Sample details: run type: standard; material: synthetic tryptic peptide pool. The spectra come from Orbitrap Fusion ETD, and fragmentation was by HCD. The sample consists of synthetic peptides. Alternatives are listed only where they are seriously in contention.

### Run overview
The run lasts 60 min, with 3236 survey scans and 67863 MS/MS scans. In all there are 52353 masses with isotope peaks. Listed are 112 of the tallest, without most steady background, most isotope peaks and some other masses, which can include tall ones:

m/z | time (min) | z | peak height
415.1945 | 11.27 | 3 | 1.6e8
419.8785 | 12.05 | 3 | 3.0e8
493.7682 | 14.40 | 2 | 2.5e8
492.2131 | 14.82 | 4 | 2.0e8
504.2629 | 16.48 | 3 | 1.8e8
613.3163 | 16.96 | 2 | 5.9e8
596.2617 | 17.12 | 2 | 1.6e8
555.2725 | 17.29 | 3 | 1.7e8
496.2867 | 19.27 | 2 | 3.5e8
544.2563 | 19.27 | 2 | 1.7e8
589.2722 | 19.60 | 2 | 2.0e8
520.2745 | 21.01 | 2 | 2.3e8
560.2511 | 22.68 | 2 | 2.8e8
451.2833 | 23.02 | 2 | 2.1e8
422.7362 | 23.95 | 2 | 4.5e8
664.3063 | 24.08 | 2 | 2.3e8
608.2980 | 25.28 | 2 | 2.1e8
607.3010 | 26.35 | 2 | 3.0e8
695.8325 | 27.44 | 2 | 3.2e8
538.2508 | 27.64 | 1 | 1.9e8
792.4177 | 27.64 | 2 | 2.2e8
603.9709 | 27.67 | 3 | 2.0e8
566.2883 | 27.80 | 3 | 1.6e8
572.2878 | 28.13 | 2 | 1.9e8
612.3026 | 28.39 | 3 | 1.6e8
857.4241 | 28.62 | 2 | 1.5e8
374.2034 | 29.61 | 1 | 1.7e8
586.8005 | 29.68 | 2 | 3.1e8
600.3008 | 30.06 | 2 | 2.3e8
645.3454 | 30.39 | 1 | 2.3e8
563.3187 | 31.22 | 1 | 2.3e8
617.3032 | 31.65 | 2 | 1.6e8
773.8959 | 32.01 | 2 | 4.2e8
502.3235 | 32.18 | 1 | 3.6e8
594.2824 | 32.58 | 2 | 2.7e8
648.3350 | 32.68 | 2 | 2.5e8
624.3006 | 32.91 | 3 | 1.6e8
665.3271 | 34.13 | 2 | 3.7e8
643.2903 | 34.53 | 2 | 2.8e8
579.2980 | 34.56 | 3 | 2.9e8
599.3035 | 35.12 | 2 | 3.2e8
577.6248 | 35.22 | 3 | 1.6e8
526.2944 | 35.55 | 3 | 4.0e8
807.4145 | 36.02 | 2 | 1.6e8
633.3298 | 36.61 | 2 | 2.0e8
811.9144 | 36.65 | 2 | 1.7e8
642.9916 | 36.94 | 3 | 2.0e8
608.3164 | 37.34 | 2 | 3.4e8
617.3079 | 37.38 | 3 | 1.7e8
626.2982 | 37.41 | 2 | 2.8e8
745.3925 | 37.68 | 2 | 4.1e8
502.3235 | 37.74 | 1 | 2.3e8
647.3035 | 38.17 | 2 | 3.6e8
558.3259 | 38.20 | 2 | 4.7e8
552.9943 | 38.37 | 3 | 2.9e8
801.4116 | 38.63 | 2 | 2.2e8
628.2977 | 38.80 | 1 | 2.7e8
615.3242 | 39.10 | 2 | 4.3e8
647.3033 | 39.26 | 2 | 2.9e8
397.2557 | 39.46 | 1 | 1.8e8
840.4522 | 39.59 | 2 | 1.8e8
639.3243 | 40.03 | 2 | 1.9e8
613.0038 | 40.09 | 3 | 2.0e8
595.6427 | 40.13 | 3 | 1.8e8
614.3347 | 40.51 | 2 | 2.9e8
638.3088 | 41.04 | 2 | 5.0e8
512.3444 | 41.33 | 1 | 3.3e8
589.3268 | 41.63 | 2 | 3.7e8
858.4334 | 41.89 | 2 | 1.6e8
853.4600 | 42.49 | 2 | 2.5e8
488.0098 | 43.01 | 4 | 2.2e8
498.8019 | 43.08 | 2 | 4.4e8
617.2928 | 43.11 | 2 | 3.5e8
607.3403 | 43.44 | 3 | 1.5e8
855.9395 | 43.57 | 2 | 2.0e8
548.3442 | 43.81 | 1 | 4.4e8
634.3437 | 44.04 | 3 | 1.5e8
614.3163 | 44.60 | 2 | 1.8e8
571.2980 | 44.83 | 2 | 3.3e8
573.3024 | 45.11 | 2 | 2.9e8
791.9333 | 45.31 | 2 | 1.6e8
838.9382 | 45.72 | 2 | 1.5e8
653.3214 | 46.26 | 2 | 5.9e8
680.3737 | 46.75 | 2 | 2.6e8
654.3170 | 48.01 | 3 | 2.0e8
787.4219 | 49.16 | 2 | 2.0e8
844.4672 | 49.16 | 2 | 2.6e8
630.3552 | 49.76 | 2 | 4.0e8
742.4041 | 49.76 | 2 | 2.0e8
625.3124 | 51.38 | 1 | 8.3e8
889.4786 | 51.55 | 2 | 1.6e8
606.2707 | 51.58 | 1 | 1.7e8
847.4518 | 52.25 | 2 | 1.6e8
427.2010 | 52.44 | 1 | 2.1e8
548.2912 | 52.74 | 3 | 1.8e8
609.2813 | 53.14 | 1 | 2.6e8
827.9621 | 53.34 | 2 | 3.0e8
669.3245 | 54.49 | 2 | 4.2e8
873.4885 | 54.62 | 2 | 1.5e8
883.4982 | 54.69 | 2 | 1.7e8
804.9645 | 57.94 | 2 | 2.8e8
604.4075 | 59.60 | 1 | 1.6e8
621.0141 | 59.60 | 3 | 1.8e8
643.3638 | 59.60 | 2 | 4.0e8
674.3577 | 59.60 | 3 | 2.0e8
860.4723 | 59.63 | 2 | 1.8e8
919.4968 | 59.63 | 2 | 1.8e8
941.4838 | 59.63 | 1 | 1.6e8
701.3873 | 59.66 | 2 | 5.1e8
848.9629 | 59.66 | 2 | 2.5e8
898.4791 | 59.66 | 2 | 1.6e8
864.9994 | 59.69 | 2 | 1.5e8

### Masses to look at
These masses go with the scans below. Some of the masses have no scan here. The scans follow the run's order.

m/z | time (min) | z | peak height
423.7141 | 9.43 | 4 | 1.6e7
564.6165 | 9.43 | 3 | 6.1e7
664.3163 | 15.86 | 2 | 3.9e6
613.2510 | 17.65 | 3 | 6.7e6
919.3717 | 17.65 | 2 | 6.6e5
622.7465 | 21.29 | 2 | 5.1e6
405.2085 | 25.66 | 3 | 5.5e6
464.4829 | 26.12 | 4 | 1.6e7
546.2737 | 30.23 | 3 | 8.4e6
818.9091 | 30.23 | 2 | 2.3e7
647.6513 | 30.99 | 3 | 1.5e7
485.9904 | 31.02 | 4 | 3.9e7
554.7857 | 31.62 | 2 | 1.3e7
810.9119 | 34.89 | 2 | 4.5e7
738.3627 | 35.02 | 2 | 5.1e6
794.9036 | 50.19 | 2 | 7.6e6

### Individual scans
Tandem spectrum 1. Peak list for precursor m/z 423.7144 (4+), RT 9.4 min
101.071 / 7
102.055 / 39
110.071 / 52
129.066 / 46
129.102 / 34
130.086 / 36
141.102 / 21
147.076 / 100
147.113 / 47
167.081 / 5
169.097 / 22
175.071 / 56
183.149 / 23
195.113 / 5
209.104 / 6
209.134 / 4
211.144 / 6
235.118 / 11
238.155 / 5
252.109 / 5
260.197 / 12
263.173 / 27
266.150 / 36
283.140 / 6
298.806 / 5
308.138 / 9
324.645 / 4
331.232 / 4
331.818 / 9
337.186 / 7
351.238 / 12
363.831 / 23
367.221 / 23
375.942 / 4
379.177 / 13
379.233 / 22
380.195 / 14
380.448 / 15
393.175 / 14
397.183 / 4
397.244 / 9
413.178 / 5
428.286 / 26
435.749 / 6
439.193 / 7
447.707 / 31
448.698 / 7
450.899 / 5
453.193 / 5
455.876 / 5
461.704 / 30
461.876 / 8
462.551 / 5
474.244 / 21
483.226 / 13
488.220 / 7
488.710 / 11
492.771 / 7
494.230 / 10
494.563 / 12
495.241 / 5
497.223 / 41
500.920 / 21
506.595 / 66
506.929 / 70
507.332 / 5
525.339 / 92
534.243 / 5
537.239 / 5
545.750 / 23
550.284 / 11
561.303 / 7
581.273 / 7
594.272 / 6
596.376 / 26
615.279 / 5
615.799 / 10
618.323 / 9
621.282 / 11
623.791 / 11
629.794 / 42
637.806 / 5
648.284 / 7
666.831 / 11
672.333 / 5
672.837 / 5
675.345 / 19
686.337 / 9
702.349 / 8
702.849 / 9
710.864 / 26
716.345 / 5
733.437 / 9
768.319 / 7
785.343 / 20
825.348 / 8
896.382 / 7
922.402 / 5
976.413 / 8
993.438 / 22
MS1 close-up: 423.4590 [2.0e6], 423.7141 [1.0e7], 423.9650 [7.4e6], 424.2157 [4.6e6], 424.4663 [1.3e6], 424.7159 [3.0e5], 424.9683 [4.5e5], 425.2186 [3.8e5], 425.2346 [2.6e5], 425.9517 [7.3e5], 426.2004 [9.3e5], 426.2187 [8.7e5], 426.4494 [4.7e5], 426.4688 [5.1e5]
Sequence: SSPANNHNHHAPPAIK
Conf.: 0.99
Lower-ranked matches: -
Annotation: immonium H 110.071, y1-H2O 129.102, y1-NH3 130.086, internal PA-CO 141.102, a2 147.076, y1 147.113, internal PA 169.097, b2 175.071, internal PP 195.113, internal HA 209.104, internal NH 252.109, y2 260.197, y5^2 263.173, internal APP 266.150, internal PAN 283.140, y3 331.232, internal APPA 337.186, y7^2 367.221, internal PPAI 379.233, y14^4 380.195, y14^4+i 380.448, internal PANN 397.183, y4 428.286, y8^2 435.749, b5-H2O 439.193, y13^3 474.244, y9^2 492.771, y14^3 506.595, y14^3+i 506.929, y5 525.339, internal PANNH 534.243, y10^2 561.303, y6 596.376, y11^2 618.323, internal PANNHN 648.284, y12-NH3^2 666.831, y12^2 675.345, y13-NH3^2 702.349, y13-NH3^2+i 702.849, y13^2 710.864, y7 733.437

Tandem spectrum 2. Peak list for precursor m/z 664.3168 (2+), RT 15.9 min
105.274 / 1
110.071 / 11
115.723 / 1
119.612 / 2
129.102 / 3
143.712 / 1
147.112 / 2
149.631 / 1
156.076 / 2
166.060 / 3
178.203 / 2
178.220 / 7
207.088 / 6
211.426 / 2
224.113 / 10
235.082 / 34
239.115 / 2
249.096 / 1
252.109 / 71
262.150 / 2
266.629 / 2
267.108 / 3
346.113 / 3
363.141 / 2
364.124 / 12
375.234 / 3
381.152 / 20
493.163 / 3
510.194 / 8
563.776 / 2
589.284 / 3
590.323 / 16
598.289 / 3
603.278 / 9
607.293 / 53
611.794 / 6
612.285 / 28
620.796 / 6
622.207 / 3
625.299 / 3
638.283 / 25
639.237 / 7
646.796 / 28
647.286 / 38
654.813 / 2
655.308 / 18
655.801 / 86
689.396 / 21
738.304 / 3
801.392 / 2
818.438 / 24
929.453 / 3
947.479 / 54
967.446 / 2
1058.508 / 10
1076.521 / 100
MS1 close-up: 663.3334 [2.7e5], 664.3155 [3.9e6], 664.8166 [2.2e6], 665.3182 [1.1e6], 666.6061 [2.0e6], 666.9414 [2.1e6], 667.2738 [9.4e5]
Sequence: NHEEEVNTLRS
Conf.: 0.99
Lower-ranked matches: -
Annotation: immonium H 110.071, a2 224.113, b2-NH3 235.082, internal HE-CO 239.115, internal HE-H2O 249.096, b2 252.109, y2 262.150, internal HE 267.108, b3-H2O 363.141, b3-NH3 364.124, y3 375.234, b3 381.152, b4-NH3 493.163, b4 510.194, y5 590.323, y10-H2O^2 598.289, b10-NH3^2 603.278, y10^2 607.293, b10^2 611.794, b5-NH3 622.207, b5 639.237, precursor-H2O^2 655.308, precursor-NH3^2 655.801, y6 689.396, b6 738.304, y7 818.438, y8 947.479, y9-H2O 1058.508, y9 1076.521

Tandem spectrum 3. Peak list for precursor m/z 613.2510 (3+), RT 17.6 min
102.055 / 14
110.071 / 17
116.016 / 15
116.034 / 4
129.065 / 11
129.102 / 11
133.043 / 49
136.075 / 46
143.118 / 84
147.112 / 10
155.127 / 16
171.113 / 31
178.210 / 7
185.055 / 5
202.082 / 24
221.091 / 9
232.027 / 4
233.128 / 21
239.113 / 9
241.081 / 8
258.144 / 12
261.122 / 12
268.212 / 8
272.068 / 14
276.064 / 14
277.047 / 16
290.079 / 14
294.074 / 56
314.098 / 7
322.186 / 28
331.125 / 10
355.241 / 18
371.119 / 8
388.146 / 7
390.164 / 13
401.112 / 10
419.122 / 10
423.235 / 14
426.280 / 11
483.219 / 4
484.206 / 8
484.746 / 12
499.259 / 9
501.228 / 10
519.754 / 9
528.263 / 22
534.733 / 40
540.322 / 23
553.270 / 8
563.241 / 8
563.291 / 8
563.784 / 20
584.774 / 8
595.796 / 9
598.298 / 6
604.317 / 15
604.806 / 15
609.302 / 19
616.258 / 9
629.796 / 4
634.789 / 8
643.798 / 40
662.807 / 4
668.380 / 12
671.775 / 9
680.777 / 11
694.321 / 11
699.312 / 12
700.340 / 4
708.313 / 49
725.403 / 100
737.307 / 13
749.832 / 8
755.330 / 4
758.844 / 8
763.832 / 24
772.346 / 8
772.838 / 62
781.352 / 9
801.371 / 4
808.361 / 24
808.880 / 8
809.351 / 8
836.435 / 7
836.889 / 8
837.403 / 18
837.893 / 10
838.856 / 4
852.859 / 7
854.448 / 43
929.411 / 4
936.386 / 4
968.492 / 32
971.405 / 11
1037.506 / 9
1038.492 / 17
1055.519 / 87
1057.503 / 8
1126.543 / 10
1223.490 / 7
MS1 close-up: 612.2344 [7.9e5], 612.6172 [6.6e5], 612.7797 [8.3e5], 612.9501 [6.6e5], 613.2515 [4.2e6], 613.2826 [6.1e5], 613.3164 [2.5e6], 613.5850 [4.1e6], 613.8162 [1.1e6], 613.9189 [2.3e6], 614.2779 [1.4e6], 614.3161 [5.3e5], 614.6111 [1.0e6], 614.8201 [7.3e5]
Sequence: ALHTADKPYEC[+57.0215]EEC[+57.0215]D
Conf.: 0.85
Lower-ranked matches: -
Annotation: immonium E 102.055, immonium H 110.071, y1-H2O 116.034, immonium C(cam) 133.043, immonium Y 136.075, y2-H2O 276.064, y2 294.074, b3 322.186, internal PYE 390.164, internal EC[+57.0215]E-H2O 401.112, internal EC[+57.0215]E 419.122, b4 423.235, b9^2 499.259, b10^2 563.784, b6 609.302, b11-H2O^2 634.789, b11^2 643.798, b12-H2O^2 699.312, b12^2 708.313, b13-H2O^2 763.832, b13^2 772.838, b14^2 852.859, b10 1126.543

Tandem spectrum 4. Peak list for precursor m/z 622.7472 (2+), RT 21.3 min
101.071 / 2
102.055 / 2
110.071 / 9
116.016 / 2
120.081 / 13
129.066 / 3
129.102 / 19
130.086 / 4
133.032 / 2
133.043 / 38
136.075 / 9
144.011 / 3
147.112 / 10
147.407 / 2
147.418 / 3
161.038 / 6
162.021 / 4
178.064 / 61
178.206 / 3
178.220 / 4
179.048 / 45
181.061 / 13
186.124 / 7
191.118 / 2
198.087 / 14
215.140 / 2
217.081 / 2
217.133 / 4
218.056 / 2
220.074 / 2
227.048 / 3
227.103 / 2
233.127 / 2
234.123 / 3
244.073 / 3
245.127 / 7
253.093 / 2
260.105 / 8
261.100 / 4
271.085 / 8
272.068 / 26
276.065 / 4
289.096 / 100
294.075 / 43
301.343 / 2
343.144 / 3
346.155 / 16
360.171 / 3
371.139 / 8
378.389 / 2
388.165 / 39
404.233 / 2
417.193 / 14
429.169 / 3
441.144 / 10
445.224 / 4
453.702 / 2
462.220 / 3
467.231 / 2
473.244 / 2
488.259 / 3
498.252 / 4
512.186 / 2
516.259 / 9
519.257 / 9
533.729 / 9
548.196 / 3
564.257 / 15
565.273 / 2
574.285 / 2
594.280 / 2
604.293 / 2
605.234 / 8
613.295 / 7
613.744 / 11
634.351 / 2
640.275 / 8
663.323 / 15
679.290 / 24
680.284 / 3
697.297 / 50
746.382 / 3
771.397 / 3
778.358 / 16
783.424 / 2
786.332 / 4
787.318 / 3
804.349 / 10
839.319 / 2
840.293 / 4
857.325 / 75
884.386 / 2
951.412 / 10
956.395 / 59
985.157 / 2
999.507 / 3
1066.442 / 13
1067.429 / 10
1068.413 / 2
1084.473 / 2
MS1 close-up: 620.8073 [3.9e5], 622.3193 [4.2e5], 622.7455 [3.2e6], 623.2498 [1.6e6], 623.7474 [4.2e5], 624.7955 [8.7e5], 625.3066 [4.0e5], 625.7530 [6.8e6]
Sequence: C[+57.0215]QVC[+57.0215]GKAFDC[+57.0215]
Conf.: 0.99
Lower-ranked matches: -
Annotation: immonium Q 101.071, immonium F 120.081, a1 133.043, y1-H2O 161.038, y1 179.048, internal GK 186.124, internal C[+57.0215]G 218.056, internal VC[+57.0215] 260.105, a2 261.100, b2-H2O 271.085, b2-NH3 272.068, y2-H2O 276.065, b2 289.096, y2 294.075, internal C[+57.0215]GK 346.155, a3 360.171, b3-NH3 371.139, b3 388.165, internal GKAF 404.233, internal C[+57.0215]GKA 417.193, y7^2 429.169, y3 441.144, internal VC[+57.0215]GK 445.224, y4 512.186, b9^2 533.729, b4 548.196, precursor-H2O^2 613.744, y5 640.275, y6-H2O 679.290, y6-H2O+i 680.284, y6 697.297, b7-H2O 786.332, b7-NH3 787.318, b7 804.349, y7-H2O 839.319, y7-NH3 840.293, y7 857.325, b8 951.412, y8 956.395, b9 1066.442, y9-NH3 1067.429

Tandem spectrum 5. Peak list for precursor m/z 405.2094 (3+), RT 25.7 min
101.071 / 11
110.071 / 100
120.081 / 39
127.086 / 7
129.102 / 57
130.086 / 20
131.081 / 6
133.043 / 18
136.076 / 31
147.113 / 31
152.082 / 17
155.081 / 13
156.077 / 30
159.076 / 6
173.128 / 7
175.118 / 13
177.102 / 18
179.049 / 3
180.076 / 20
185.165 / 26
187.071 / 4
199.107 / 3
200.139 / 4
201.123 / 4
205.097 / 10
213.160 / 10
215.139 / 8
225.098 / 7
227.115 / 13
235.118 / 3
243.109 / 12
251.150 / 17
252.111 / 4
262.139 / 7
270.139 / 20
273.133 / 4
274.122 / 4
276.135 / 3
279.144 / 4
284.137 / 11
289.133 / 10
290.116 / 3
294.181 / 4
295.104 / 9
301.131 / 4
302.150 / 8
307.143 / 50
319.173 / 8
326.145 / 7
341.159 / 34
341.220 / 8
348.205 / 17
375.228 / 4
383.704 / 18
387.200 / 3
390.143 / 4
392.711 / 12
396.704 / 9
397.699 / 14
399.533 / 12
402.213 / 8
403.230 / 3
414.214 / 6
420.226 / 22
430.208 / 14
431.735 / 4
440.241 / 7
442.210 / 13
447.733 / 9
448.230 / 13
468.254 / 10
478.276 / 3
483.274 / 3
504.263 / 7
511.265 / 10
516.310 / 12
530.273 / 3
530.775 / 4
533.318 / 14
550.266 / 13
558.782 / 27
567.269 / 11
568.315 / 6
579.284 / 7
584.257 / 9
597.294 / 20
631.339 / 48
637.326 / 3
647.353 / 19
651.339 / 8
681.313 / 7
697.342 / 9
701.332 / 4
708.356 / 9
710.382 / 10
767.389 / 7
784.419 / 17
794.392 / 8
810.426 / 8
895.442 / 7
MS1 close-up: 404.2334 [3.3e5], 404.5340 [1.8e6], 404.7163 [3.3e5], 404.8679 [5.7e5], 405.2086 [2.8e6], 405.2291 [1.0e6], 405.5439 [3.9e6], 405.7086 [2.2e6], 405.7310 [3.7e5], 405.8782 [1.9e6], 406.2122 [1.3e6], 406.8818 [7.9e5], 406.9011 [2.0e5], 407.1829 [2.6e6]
Sequence: PGFQHNLLC[+57.0215]K
Conf.: 0.99
Lower-ranked matches: -
Annotation: immonium Q 101.071, immonium H 110.071, immonium F 120.081, a2 127.086, y1-H2O 129.102, y1-NH3 130.086, immonium C(cam) 133.043, y1 147.113, b2 155.081, internal GF-CO 177.102, internal GF 205.097, internal HN 252.111, internal LC[+57.0215] 274.122, internal FQ 276.135, b5^2 284.137, y2-H2O 289.133, y2-NH3 290.116, b3 302.150, y2 307.143, b6^2 341.159, internal NLL 341.220, internal LLC[+57.0215] 387.200, y6^2 392.711, b7^2 397.699, precursor-NH3^3 399.533, y3-H2O 402.213, y3 420.226, b4 430.208, y7-NH3^2 448.230, internal HNLL 478.276, y8^2 530.273, y8^2+i 530.775, y4 533.318, y9-NH3^2 550.266, y9^2 558.782, b5 567.269, y5 647.353, b6 681.313, y6-NH3 767.389, y6 784.419, b7 794.392, y7-NH3 895.442

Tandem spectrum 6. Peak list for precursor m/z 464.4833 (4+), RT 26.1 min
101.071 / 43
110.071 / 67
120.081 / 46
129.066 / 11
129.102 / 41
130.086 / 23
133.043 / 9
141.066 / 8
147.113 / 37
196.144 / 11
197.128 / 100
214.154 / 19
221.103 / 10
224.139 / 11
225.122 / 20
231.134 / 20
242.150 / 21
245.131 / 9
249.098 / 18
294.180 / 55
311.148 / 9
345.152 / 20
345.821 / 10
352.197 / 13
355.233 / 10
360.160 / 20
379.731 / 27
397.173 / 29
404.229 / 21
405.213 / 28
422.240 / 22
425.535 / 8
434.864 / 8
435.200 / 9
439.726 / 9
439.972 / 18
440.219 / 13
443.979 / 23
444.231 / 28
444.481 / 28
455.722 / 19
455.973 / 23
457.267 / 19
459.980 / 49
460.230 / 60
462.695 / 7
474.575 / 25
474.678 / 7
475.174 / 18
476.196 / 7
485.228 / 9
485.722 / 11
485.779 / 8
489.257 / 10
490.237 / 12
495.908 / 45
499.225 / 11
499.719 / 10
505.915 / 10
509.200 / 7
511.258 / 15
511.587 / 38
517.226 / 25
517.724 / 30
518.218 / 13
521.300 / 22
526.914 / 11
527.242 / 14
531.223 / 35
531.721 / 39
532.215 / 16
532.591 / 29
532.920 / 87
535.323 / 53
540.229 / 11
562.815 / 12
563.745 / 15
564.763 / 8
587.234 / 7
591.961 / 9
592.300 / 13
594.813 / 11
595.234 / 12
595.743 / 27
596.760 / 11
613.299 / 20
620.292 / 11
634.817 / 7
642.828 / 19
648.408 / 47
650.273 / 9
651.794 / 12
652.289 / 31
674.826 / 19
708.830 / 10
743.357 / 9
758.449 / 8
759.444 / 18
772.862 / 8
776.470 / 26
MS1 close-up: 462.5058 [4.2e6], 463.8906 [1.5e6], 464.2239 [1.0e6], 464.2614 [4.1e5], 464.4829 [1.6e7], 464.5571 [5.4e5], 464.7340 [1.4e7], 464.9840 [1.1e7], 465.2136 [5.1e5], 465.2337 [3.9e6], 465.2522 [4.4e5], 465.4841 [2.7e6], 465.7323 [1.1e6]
Sequence: no confident match

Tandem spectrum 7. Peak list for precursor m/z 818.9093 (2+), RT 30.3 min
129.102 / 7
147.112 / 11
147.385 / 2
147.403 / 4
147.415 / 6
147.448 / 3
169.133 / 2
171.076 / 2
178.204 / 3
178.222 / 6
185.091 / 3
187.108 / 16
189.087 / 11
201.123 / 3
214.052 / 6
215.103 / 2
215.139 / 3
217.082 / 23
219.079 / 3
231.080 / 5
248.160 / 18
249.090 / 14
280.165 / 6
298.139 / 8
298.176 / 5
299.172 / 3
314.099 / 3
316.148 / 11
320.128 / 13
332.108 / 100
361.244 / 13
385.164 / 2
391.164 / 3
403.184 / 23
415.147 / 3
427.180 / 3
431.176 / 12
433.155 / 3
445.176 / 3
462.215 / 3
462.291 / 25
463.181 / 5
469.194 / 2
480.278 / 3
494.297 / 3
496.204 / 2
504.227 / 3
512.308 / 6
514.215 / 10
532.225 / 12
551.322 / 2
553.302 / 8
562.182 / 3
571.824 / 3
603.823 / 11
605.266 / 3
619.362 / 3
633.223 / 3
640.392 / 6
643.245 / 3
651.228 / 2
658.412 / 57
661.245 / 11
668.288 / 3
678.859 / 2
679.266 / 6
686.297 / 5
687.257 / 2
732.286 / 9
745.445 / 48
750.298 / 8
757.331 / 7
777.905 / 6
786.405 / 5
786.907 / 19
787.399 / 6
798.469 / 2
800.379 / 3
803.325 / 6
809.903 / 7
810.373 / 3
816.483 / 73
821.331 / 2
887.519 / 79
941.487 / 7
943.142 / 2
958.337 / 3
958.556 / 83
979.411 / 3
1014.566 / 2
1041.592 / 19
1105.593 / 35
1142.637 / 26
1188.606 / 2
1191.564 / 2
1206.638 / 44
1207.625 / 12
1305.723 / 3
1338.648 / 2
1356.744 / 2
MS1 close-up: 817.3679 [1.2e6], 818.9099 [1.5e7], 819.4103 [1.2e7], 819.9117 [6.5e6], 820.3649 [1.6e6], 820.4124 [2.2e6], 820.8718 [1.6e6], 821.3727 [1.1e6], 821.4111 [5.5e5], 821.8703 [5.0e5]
Sequence: SEDVTM[+15.9949]AAASPVTLTK
Conf.: 0.99
Lower-ranked matches: -
Annotation: y1-H2O 129.102, y1 147.112, internal SP 185.091, internal DV-CO 187.108, a2 189.087, internal VT 201.123, internal DV 215.103, internal TL 215.139, b2 217.082, internal M[+15.9949]A 219.079, internal TM[+15.9949]-H2O 231.080, y2 248.160, internal TM[+15.9949] 249.090, internal PVT-H2O 280.165, internal DVT-H2O 298.139, internal PVT 298.176, b3-H2O 314.099, internal DVT 316.148, internal TM[+15.9949]A 320.128, b3 332.108, y3 361.244, internal TM[+15.9949]AA 391.164, a4 403.184, b4 431.176, y4 462.291, internal DVTM[+15.9949] 463.181, a5 504.227, internal PVTLT 512.308, b5-H2O 514.215, b5 532.225, y11^2 553.302, y12-CH4SO^2 571.824, y12^2 603.823, y6 658.412, b6-H2O 661.245, b6 679.266, b7-CH4SO 686.297, b7-H2O 732.286, y7 745.445, b7 750.298, b8-CH4SO 757.331, precursor-CH4SO^2 786.907, precursor-CH4SO^2+i 787.399, y8-H2O 798.469, b8-H2O 803.325, precursor-H2O^2 809.903, y8 816.483, b8 821.331, y9 887.519, y10 958.556, b10 979.411, y11-CH4SO 1041.592, y11 1105.593, y12-CH4SO 1142.637, y12 1206.638, y12+i 1207.625, y14-CH4SO 1356.744

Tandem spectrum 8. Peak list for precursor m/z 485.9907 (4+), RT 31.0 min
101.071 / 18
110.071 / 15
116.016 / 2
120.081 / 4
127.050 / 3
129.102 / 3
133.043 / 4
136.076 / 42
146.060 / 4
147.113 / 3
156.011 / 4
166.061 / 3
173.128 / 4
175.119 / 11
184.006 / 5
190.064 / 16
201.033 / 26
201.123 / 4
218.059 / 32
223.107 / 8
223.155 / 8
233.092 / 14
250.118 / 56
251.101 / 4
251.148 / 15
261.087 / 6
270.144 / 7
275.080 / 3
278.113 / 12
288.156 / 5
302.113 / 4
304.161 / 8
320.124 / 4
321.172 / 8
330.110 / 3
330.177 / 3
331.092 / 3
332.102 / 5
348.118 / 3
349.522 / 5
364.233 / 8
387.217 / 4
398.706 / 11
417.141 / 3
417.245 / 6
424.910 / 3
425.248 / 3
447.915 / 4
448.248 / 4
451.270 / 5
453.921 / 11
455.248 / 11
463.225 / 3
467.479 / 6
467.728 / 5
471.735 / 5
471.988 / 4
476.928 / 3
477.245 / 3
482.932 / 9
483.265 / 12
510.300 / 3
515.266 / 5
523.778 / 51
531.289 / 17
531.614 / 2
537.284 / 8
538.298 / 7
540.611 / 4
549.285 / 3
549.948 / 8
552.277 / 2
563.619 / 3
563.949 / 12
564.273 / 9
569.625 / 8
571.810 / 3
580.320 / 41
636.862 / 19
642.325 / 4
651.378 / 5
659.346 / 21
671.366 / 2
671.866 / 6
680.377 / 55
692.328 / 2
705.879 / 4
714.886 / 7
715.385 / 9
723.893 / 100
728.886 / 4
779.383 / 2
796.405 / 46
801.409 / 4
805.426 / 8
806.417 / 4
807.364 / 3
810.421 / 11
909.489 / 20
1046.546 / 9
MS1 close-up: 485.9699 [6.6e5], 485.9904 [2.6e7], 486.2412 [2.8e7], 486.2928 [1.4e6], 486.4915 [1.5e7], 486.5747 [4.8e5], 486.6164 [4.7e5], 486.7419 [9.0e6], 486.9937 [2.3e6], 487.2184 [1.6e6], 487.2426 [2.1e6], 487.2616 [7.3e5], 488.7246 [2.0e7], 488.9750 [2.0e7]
Sequence: GC[+57.0215]NYSSLLHIHQNIER
Conf.: 0.99
Lower-ranked matches: -
Annotation: immonium Q 101.071, immonium H 110.071, immonium C(cam) 133.043, immonium Y 136.076, internal SL-CO 173.128, y1 175.119, a2 190.064, internal SL 201.123, b2 218.059, internal YS-CO 223.107, internal LH-CO 223.155, internal YS-H2O 233.092, internal NY-CO 250.118, internal YS 251.101, internal LH 251.148, internal SSL-H2O 270.144, internal C[+57.0215]N 275.080, internal NY 278.113, internal SSL 288.156, y2 304.161, y5-H2O^2 321.172, y5^2 330.177, b3 332.102, y8^3 349.522, internal LLH 364.233, y9^3 387.217, y6^2 398.706, y3 417.245, y10^3 424.910, y10^3+i 425.248, internal SLLH 451.270, y11^3 453.921, y7^2 455.248, y15^4 471.735, y15^4+i 471.988, y12^3 482.932, y12^3+i 483.265, y8-NH3^2 515.266, y8^2 523.778, y4 531.289, y13^3 537.284, b10-H2O^2 564.273, y9-NH3^2 571.810, y9^2 580.320, y10^2 636.862, y5-NH3 642.325, y5 659.346, y11-H2O^2 671.366, y11-NH3^2 671.866, y11^2 680.377, y12-H2O^2 714.886, y12-NH3^2 715.385, y12^2 723.893, y6-NH3 779.383, y6 796.405, y13^2 805.426, y7 909.489, y8 1046.546

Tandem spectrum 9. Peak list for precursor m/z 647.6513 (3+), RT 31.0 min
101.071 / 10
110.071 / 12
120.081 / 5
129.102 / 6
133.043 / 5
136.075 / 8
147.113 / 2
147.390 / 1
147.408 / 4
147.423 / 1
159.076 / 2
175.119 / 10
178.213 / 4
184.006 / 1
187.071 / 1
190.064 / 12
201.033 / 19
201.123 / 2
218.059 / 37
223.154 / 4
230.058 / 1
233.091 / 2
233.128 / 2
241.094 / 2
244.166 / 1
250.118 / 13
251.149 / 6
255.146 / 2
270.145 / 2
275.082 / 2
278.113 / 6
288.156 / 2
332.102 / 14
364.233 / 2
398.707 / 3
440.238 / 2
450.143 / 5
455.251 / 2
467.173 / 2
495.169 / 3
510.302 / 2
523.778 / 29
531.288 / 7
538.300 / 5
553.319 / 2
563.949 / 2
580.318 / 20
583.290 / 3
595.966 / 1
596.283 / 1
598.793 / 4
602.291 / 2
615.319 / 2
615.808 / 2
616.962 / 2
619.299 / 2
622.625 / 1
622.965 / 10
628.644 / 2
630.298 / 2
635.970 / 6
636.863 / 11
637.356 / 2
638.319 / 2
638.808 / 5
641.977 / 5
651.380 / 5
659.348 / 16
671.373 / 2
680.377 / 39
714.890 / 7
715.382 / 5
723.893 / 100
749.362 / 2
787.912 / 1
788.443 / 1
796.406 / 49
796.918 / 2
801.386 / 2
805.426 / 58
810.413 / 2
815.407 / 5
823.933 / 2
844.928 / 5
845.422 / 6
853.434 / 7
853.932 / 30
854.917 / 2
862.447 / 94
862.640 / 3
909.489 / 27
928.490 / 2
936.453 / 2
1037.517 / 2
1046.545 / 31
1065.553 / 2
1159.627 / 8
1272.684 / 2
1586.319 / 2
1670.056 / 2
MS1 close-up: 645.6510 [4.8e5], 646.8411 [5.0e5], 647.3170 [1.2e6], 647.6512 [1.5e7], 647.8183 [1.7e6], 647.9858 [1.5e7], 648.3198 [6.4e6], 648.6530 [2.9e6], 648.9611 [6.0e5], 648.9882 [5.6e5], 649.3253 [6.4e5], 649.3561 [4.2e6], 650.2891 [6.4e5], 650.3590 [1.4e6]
Same neutral mass as scan 8, at another charge and at about the same time. The peaks in common include scan 8's y7^2, y8, y8^2, y9^2, y10^2, y11^2, y12^2 and y13^2.
Sequence: GC[+57.0215]NYSSLLHIHQNIER
Conf.: 0.99
Lower-ranked matches: -
Annotation: immonium Q 101.071, immonium H 110.071, immonium C(cam) 133.043, immonium Y 136.075, y1 175.119, a2 190.064, internal SL 201.123, b2 218.059, internal LH-CO 223.154, internal NY-CO 250.118, internal LH 251.149, internal SSL-H2O 270.145, internal C[+57.0215]N 275.082, internal NY 278.113, internal SSL 288.156, b3 332.102, internal LLH 364.233, y6^2 398.707, y7^2 455.251, a4 467.173, b4 495.169, y8^2 523.778, y4 531.288, y9^2 580.318, y15^3 628.644, y10^2 636.863, y10^2+i 637.356, precursor-NH3^3 641.977, y5 659.348, y11-H2O^2 671.373, y11^2 680.377, y12-H2O^2 714.890, y12-NH3^2 715.382, y12^2 723.893, y6 796.406, y13-NH3^2 796.918, y13^2 805.426, y14-H2O^2 853.434, y14-NH3^2 853.932, y14^2 862.447, y7 909.489, y8 1046.545, y9 1159.627

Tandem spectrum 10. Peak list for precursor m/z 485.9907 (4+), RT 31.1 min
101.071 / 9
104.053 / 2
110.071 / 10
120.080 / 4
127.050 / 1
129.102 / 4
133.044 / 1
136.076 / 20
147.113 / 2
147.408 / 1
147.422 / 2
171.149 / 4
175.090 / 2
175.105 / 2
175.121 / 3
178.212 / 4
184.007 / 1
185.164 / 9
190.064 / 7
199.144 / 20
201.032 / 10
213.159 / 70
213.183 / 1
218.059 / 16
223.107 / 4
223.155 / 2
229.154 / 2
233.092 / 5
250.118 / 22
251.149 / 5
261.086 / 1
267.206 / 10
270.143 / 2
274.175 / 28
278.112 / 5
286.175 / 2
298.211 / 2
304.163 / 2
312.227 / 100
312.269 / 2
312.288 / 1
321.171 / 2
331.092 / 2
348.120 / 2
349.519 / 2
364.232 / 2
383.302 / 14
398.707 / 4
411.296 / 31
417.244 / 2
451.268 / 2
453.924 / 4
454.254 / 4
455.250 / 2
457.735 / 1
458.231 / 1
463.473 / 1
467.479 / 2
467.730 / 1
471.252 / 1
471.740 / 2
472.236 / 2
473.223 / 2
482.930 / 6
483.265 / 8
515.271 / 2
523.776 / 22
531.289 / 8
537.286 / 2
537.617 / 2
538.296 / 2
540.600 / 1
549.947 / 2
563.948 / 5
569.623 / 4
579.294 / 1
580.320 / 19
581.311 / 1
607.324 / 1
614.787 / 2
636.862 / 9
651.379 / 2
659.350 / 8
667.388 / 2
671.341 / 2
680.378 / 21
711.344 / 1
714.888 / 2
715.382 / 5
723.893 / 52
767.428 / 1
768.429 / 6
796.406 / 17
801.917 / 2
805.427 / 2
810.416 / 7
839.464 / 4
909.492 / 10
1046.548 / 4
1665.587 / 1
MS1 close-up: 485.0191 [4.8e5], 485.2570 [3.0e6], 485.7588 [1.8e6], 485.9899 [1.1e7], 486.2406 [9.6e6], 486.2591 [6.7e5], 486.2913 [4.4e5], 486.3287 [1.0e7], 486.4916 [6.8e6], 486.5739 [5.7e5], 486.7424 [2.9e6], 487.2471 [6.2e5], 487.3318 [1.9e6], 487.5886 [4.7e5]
Same precursor as scan 8 and at about the same time. Recurring here: scan 8's y10^2, y11^2, y11^3, y12^2, y12^3, y13^2, y13^3 and y15^4.
Sequence: GC[+57.0215]NYSSLLHIHQNIER
Conf.: 0.99
Lower-ranked matches: -
Annotation: immonium Q 101.071, immonium H 110.071, immonium C(cam) 133.044, immonium Y 136.076, y1 175.121, a2 190.064, b2 218.059, y2 304.163, y5-H2O^2 321.171, y8^3 349.519, internal LLH 364.232, y6^2 398.707, y3 417.244, internal SLLH 451.268, y11^3 453.924, y11^3+i 454.254, y7^2 455.250, y15^4 471.740, y12^3 482.930, y12^3+i 483.265, y8-NH3^2 515.271, y8^2 523.776, y4 531.289, y13^3 537.286, y13^3+i 537.617, y9^2 580.320, y10^2 636.862, y5 659.350, y11^2 680.378, y12-H2O^2 714.888, y12-NH3^2 715.382, y12^2 723.893, y6 796.406, y13^2 805.427, y7 909.492, y8 1046.548

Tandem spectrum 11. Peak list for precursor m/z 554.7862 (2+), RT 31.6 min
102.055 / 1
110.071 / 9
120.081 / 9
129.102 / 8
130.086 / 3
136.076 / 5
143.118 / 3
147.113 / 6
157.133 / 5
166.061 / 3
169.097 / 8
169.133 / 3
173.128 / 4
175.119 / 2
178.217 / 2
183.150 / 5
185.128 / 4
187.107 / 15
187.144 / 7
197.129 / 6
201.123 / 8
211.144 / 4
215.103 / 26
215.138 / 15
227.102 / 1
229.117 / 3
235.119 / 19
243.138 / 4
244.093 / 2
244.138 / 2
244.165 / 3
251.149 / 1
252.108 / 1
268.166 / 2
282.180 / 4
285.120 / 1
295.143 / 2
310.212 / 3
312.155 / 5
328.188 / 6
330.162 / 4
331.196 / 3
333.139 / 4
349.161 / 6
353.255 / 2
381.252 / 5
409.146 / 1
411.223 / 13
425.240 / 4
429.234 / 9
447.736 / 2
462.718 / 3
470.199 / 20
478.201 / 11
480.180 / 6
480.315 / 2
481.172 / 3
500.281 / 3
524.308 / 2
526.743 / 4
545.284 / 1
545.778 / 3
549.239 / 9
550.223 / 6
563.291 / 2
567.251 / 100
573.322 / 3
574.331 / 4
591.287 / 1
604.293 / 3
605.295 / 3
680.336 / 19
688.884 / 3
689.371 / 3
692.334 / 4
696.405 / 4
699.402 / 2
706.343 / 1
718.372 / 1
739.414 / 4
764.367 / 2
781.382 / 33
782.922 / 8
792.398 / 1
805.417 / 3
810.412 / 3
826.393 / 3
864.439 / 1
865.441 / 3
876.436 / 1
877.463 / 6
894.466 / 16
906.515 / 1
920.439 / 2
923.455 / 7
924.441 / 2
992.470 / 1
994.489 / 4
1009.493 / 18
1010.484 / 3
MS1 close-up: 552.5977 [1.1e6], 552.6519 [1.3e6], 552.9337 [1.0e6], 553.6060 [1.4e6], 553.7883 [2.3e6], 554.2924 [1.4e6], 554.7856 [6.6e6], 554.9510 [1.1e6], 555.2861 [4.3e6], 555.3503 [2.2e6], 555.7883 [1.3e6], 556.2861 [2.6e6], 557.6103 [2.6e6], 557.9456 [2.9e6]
Sequence: VDITLPHNEA
Conf.: 0.99
Lower-ranked matches: -
Annotation: immonium E 102.055, immonium H 110.071, internal LP-CO 183.150, a2 187.107, internal IT-CO 187.144, internal IT-H2O 197.129, internal DI-CO 201.123, internal LP 211.144, b2 215.103, internal IT 215.138, internal DI 229.117, internal PH 235.119, internal NE 244.093, internal HN 252.108, internal DIT-H2O 312.155, b3 328.188, internal DIT 330.162, y3 333.139, internal PHN 349.161, b4-H2O 411.223, b4 429.234, y8^2 447.736, y4 470.199, internal PHNE 478.201, b5-H2O 524.308, precursor-H2O^2 545.778, y5-H2O 549.239, y5-NH3 550.223, y5 567.251, y6 680.336, y7 781.382, y8 894.466, y9-NH3 992.470, y9 1009.493, y9+i 1010.484

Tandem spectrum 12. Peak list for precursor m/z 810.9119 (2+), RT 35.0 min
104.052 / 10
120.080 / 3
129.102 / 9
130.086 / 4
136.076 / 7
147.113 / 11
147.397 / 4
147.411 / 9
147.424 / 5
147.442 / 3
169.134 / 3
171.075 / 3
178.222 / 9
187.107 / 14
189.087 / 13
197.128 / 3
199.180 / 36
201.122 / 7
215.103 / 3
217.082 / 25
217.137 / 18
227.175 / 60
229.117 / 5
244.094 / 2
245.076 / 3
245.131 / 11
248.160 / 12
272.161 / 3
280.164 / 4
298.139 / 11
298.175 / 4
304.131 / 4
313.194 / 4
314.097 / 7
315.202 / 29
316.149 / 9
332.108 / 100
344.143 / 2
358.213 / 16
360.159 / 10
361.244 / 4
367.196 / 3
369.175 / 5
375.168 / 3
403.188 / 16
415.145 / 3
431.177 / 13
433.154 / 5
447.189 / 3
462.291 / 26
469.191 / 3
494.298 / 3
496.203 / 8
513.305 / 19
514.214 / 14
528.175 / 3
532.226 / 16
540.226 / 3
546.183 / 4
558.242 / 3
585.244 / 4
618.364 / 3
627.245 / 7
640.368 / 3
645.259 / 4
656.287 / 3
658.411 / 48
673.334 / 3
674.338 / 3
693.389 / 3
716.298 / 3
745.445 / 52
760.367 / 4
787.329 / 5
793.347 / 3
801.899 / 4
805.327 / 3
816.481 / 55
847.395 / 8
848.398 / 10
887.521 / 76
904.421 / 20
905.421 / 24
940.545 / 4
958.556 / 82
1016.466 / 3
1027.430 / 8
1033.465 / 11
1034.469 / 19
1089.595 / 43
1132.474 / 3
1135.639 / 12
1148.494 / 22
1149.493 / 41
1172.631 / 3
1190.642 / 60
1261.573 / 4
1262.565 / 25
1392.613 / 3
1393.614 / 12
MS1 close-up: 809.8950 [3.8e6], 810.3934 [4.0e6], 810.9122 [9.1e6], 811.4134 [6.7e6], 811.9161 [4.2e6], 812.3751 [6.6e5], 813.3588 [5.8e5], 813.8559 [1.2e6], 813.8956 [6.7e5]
Against scan 7, the neutral mass is about 15.99 Da lighter. The peaks in common include scan 7's y2, y3, y4, y6, y7, y8, y9 and y10. Shifted by that mass: that scan's y11 to 1089.595, y12 to 1190.642.
Sequence: SEDVTMAAASPVTLTK
Conf.: 0.99
Lower-ranked matches: -
Annotation: immonium M 104.052, y1-H2O 129.102, y1-NH3 130.086, y1 147.113, internal PV-CO 169.134, internal DV-CO 187.107, a2 189.087, internal PV 197.128, internal VT 201.122, internal DV 215.103, b2 217.082, internal ED 245.076, y2 248.160, internal PVT-H2O 280.164, internal DVT-H2O 298.139, internal PVT 298.175, internal TMA 304.131, b3-H2O 314.097, internal DVT 316.149, b3 332.108, internal EDV 344.143, y3 361.244, internal TMAA 375.168, a4 403.188, b4 431.177, internal DVTM 447.189, y4 462.291, b5-H2O 514.214, b5 532.226, b6-H2O 645.259, y6 658.411, b7-H2O 716.298, y7 745.445, b8-H2O 787.329, precursor-H2O^2 801.899, y8 816.481, y9 887.521, y10-H2O 940.545, y10 958.556, y11 1089.595, y12-H2O 1172.631, y12 1190.642

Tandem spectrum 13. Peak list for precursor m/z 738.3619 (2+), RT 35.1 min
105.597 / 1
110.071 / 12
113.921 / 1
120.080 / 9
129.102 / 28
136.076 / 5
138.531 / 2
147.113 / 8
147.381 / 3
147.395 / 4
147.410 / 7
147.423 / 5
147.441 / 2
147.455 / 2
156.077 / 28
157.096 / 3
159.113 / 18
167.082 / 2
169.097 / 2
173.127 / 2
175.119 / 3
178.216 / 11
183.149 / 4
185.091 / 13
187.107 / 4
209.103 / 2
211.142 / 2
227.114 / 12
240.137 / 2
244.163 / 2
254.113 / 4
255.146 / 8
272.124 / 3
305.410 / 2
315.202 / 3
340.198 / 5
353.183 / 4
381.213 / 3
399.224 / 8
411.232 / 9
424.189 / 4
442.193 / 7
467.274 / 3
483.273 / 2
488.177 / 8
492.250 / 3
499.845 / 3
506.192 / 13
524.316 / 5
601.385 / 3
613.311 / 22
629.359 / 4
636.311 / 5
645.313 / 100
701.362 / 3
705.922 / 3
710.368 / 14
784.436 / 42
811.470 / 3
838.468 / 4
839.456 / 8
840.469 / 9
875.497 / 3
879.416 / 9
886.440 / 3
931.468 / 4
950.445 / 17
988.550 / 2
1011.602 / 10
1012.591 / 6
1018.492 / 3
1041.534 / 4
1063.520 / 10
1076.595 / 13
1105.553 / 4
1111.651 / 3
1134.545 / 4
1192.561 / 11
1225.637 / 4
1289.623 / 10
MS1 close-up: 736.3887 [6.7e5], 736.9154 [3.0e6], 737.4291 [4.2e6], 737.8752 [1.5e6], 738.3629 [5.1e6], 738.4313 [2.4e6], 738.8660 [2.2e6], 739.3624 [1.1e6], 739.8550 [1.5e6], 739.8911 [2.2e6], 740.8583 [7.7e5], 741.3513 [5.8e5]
Sequence: SVPSSSM[+15.9949]PYLALAH
Conf.: 0.99
Lower-ranked matches: -
Annotation: immonium H 110.071, immonium Y 136.076, y1 156.077, internal PS-CO 157.096, a2 159.113, internal PS-H2O 167.082, b2-H2O 169.097, internal PS 185.091, b2 187.107, y2-H2O 209.103, y2 227.114, internal PSS-H2O 254.113, internal PSS 272.124, y3 340.198, b4-H2O 353.183, y4 411.232, internal PSSSM[+15.9949] 506.192, y5 524.316, y12-CH4SO^2 613.311, internal PYLALA 629.359, y12-H2O^2 636.311, y12^2 645.313, y7 784.436, y8 931.468, y9 1018.492, y10-CH4SO 1041.534, y11 1192.561, y12 1289.623

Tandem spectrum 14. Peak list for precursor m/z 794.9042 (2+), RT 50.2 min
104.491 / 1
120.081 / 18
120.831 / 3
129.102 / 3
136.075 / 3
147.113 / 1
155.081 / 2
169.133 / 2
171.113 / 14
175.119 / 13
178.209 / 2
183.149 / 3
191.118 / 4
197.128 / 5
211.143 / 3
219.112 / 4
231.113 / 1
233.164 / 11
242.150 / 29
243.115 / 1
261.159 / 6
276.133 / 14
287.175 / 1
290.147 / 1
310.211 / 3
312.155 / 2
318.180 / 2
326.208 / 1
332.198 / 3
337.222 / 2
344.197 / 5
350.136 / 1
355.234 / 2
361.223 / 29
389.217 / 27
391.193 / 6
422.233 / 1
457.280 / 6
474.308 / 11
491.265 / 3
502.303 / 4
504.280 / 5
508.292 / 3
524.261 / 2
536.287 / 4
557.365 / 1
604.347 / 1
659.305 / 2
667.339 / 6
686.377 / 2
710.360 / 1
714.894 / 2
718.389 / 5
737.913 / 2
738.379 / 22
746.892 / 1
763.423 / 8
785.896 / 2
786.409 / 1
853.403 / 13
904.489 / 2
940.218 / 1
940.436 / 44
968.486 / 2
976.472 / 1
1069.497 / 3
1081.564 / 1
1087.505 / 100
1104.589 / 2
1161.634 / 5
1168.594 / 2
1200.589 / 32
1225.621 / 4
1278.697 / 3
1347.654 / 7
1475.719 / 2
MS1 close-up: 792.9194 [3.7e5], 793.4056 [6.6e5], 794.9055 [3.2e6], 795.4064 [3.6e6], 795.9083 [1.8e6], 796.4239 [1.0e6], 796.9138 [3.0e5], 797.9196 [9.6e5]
Sequence: LGAFIFSDAYLTDR
Conf.: 0.99
Lower-ranked matches: -
Annotation: immonium F 120.081, immonium Y 136.075, b2 171.113, y1 175.119, internal AF-CO 191.118, internal AF 219.112, internal FI-CO 233.164, b3 242.150, internal FI 261.159, internal GAF 276.133, y2 290.147, internal AFI 332.198, internal FSD 350.136, a4 361.223, b4 389.217, y3 391.193, a5 474.308, b5 502.303, y4 504.280, y5 667.339, b7-H2O 718.389, y6 738.379, precursor-H2O^2 785.896, precursor-H2O^2+i 786.409, y7 853.403, y8 940.436, y9-H2O 1069.497, y9 1087.505, y10 1200.589, y11 1347.654, y13 1475.719

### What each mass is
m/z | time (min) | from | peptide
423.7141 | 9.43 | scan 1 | SSPANNHNHHAPPAIK
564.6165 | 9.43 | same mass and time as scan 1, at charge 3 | SSPANNHNHHAPPAIK
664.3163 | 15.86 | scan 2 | NHEEEVNTLRS
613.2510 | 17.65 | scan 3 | ALHTADKPYEC[+57.0215]EEC[+57.0215]D
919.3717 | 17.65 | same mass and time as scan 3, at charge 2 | ALHTADKPYEC[+57.0215]EEC[+57.0215]D
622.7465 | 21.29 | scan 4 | C[+57.0215]QVC[+57.0215]GKAFDC[+57.0215]
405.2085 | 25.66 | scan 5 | PGFQHNLLC[+57.0215]K
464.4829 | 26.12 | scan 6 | unlabelled
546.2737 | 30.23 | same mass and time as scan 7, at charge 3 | SEDVTM[+15.9949]AAASPVTLTK
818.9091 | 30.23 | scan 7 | SEDVTM[+15.9949]AAASPVTLTK
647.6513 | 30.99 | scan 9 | GC[+57.0215]NYSSLLHIHQNIER
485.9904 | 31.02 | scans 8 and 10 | GC[+57.0215]NYSSLLHIHQNIER
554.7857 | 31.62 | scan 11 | VDITLPHNEA
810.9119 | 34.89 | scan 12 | SEDVTMAAASPVTLTK
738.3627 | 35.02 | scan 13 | SVPSSSM[+15.9949]PYLALAH
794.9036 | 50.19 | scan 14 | LGAFIFSDAYLTDR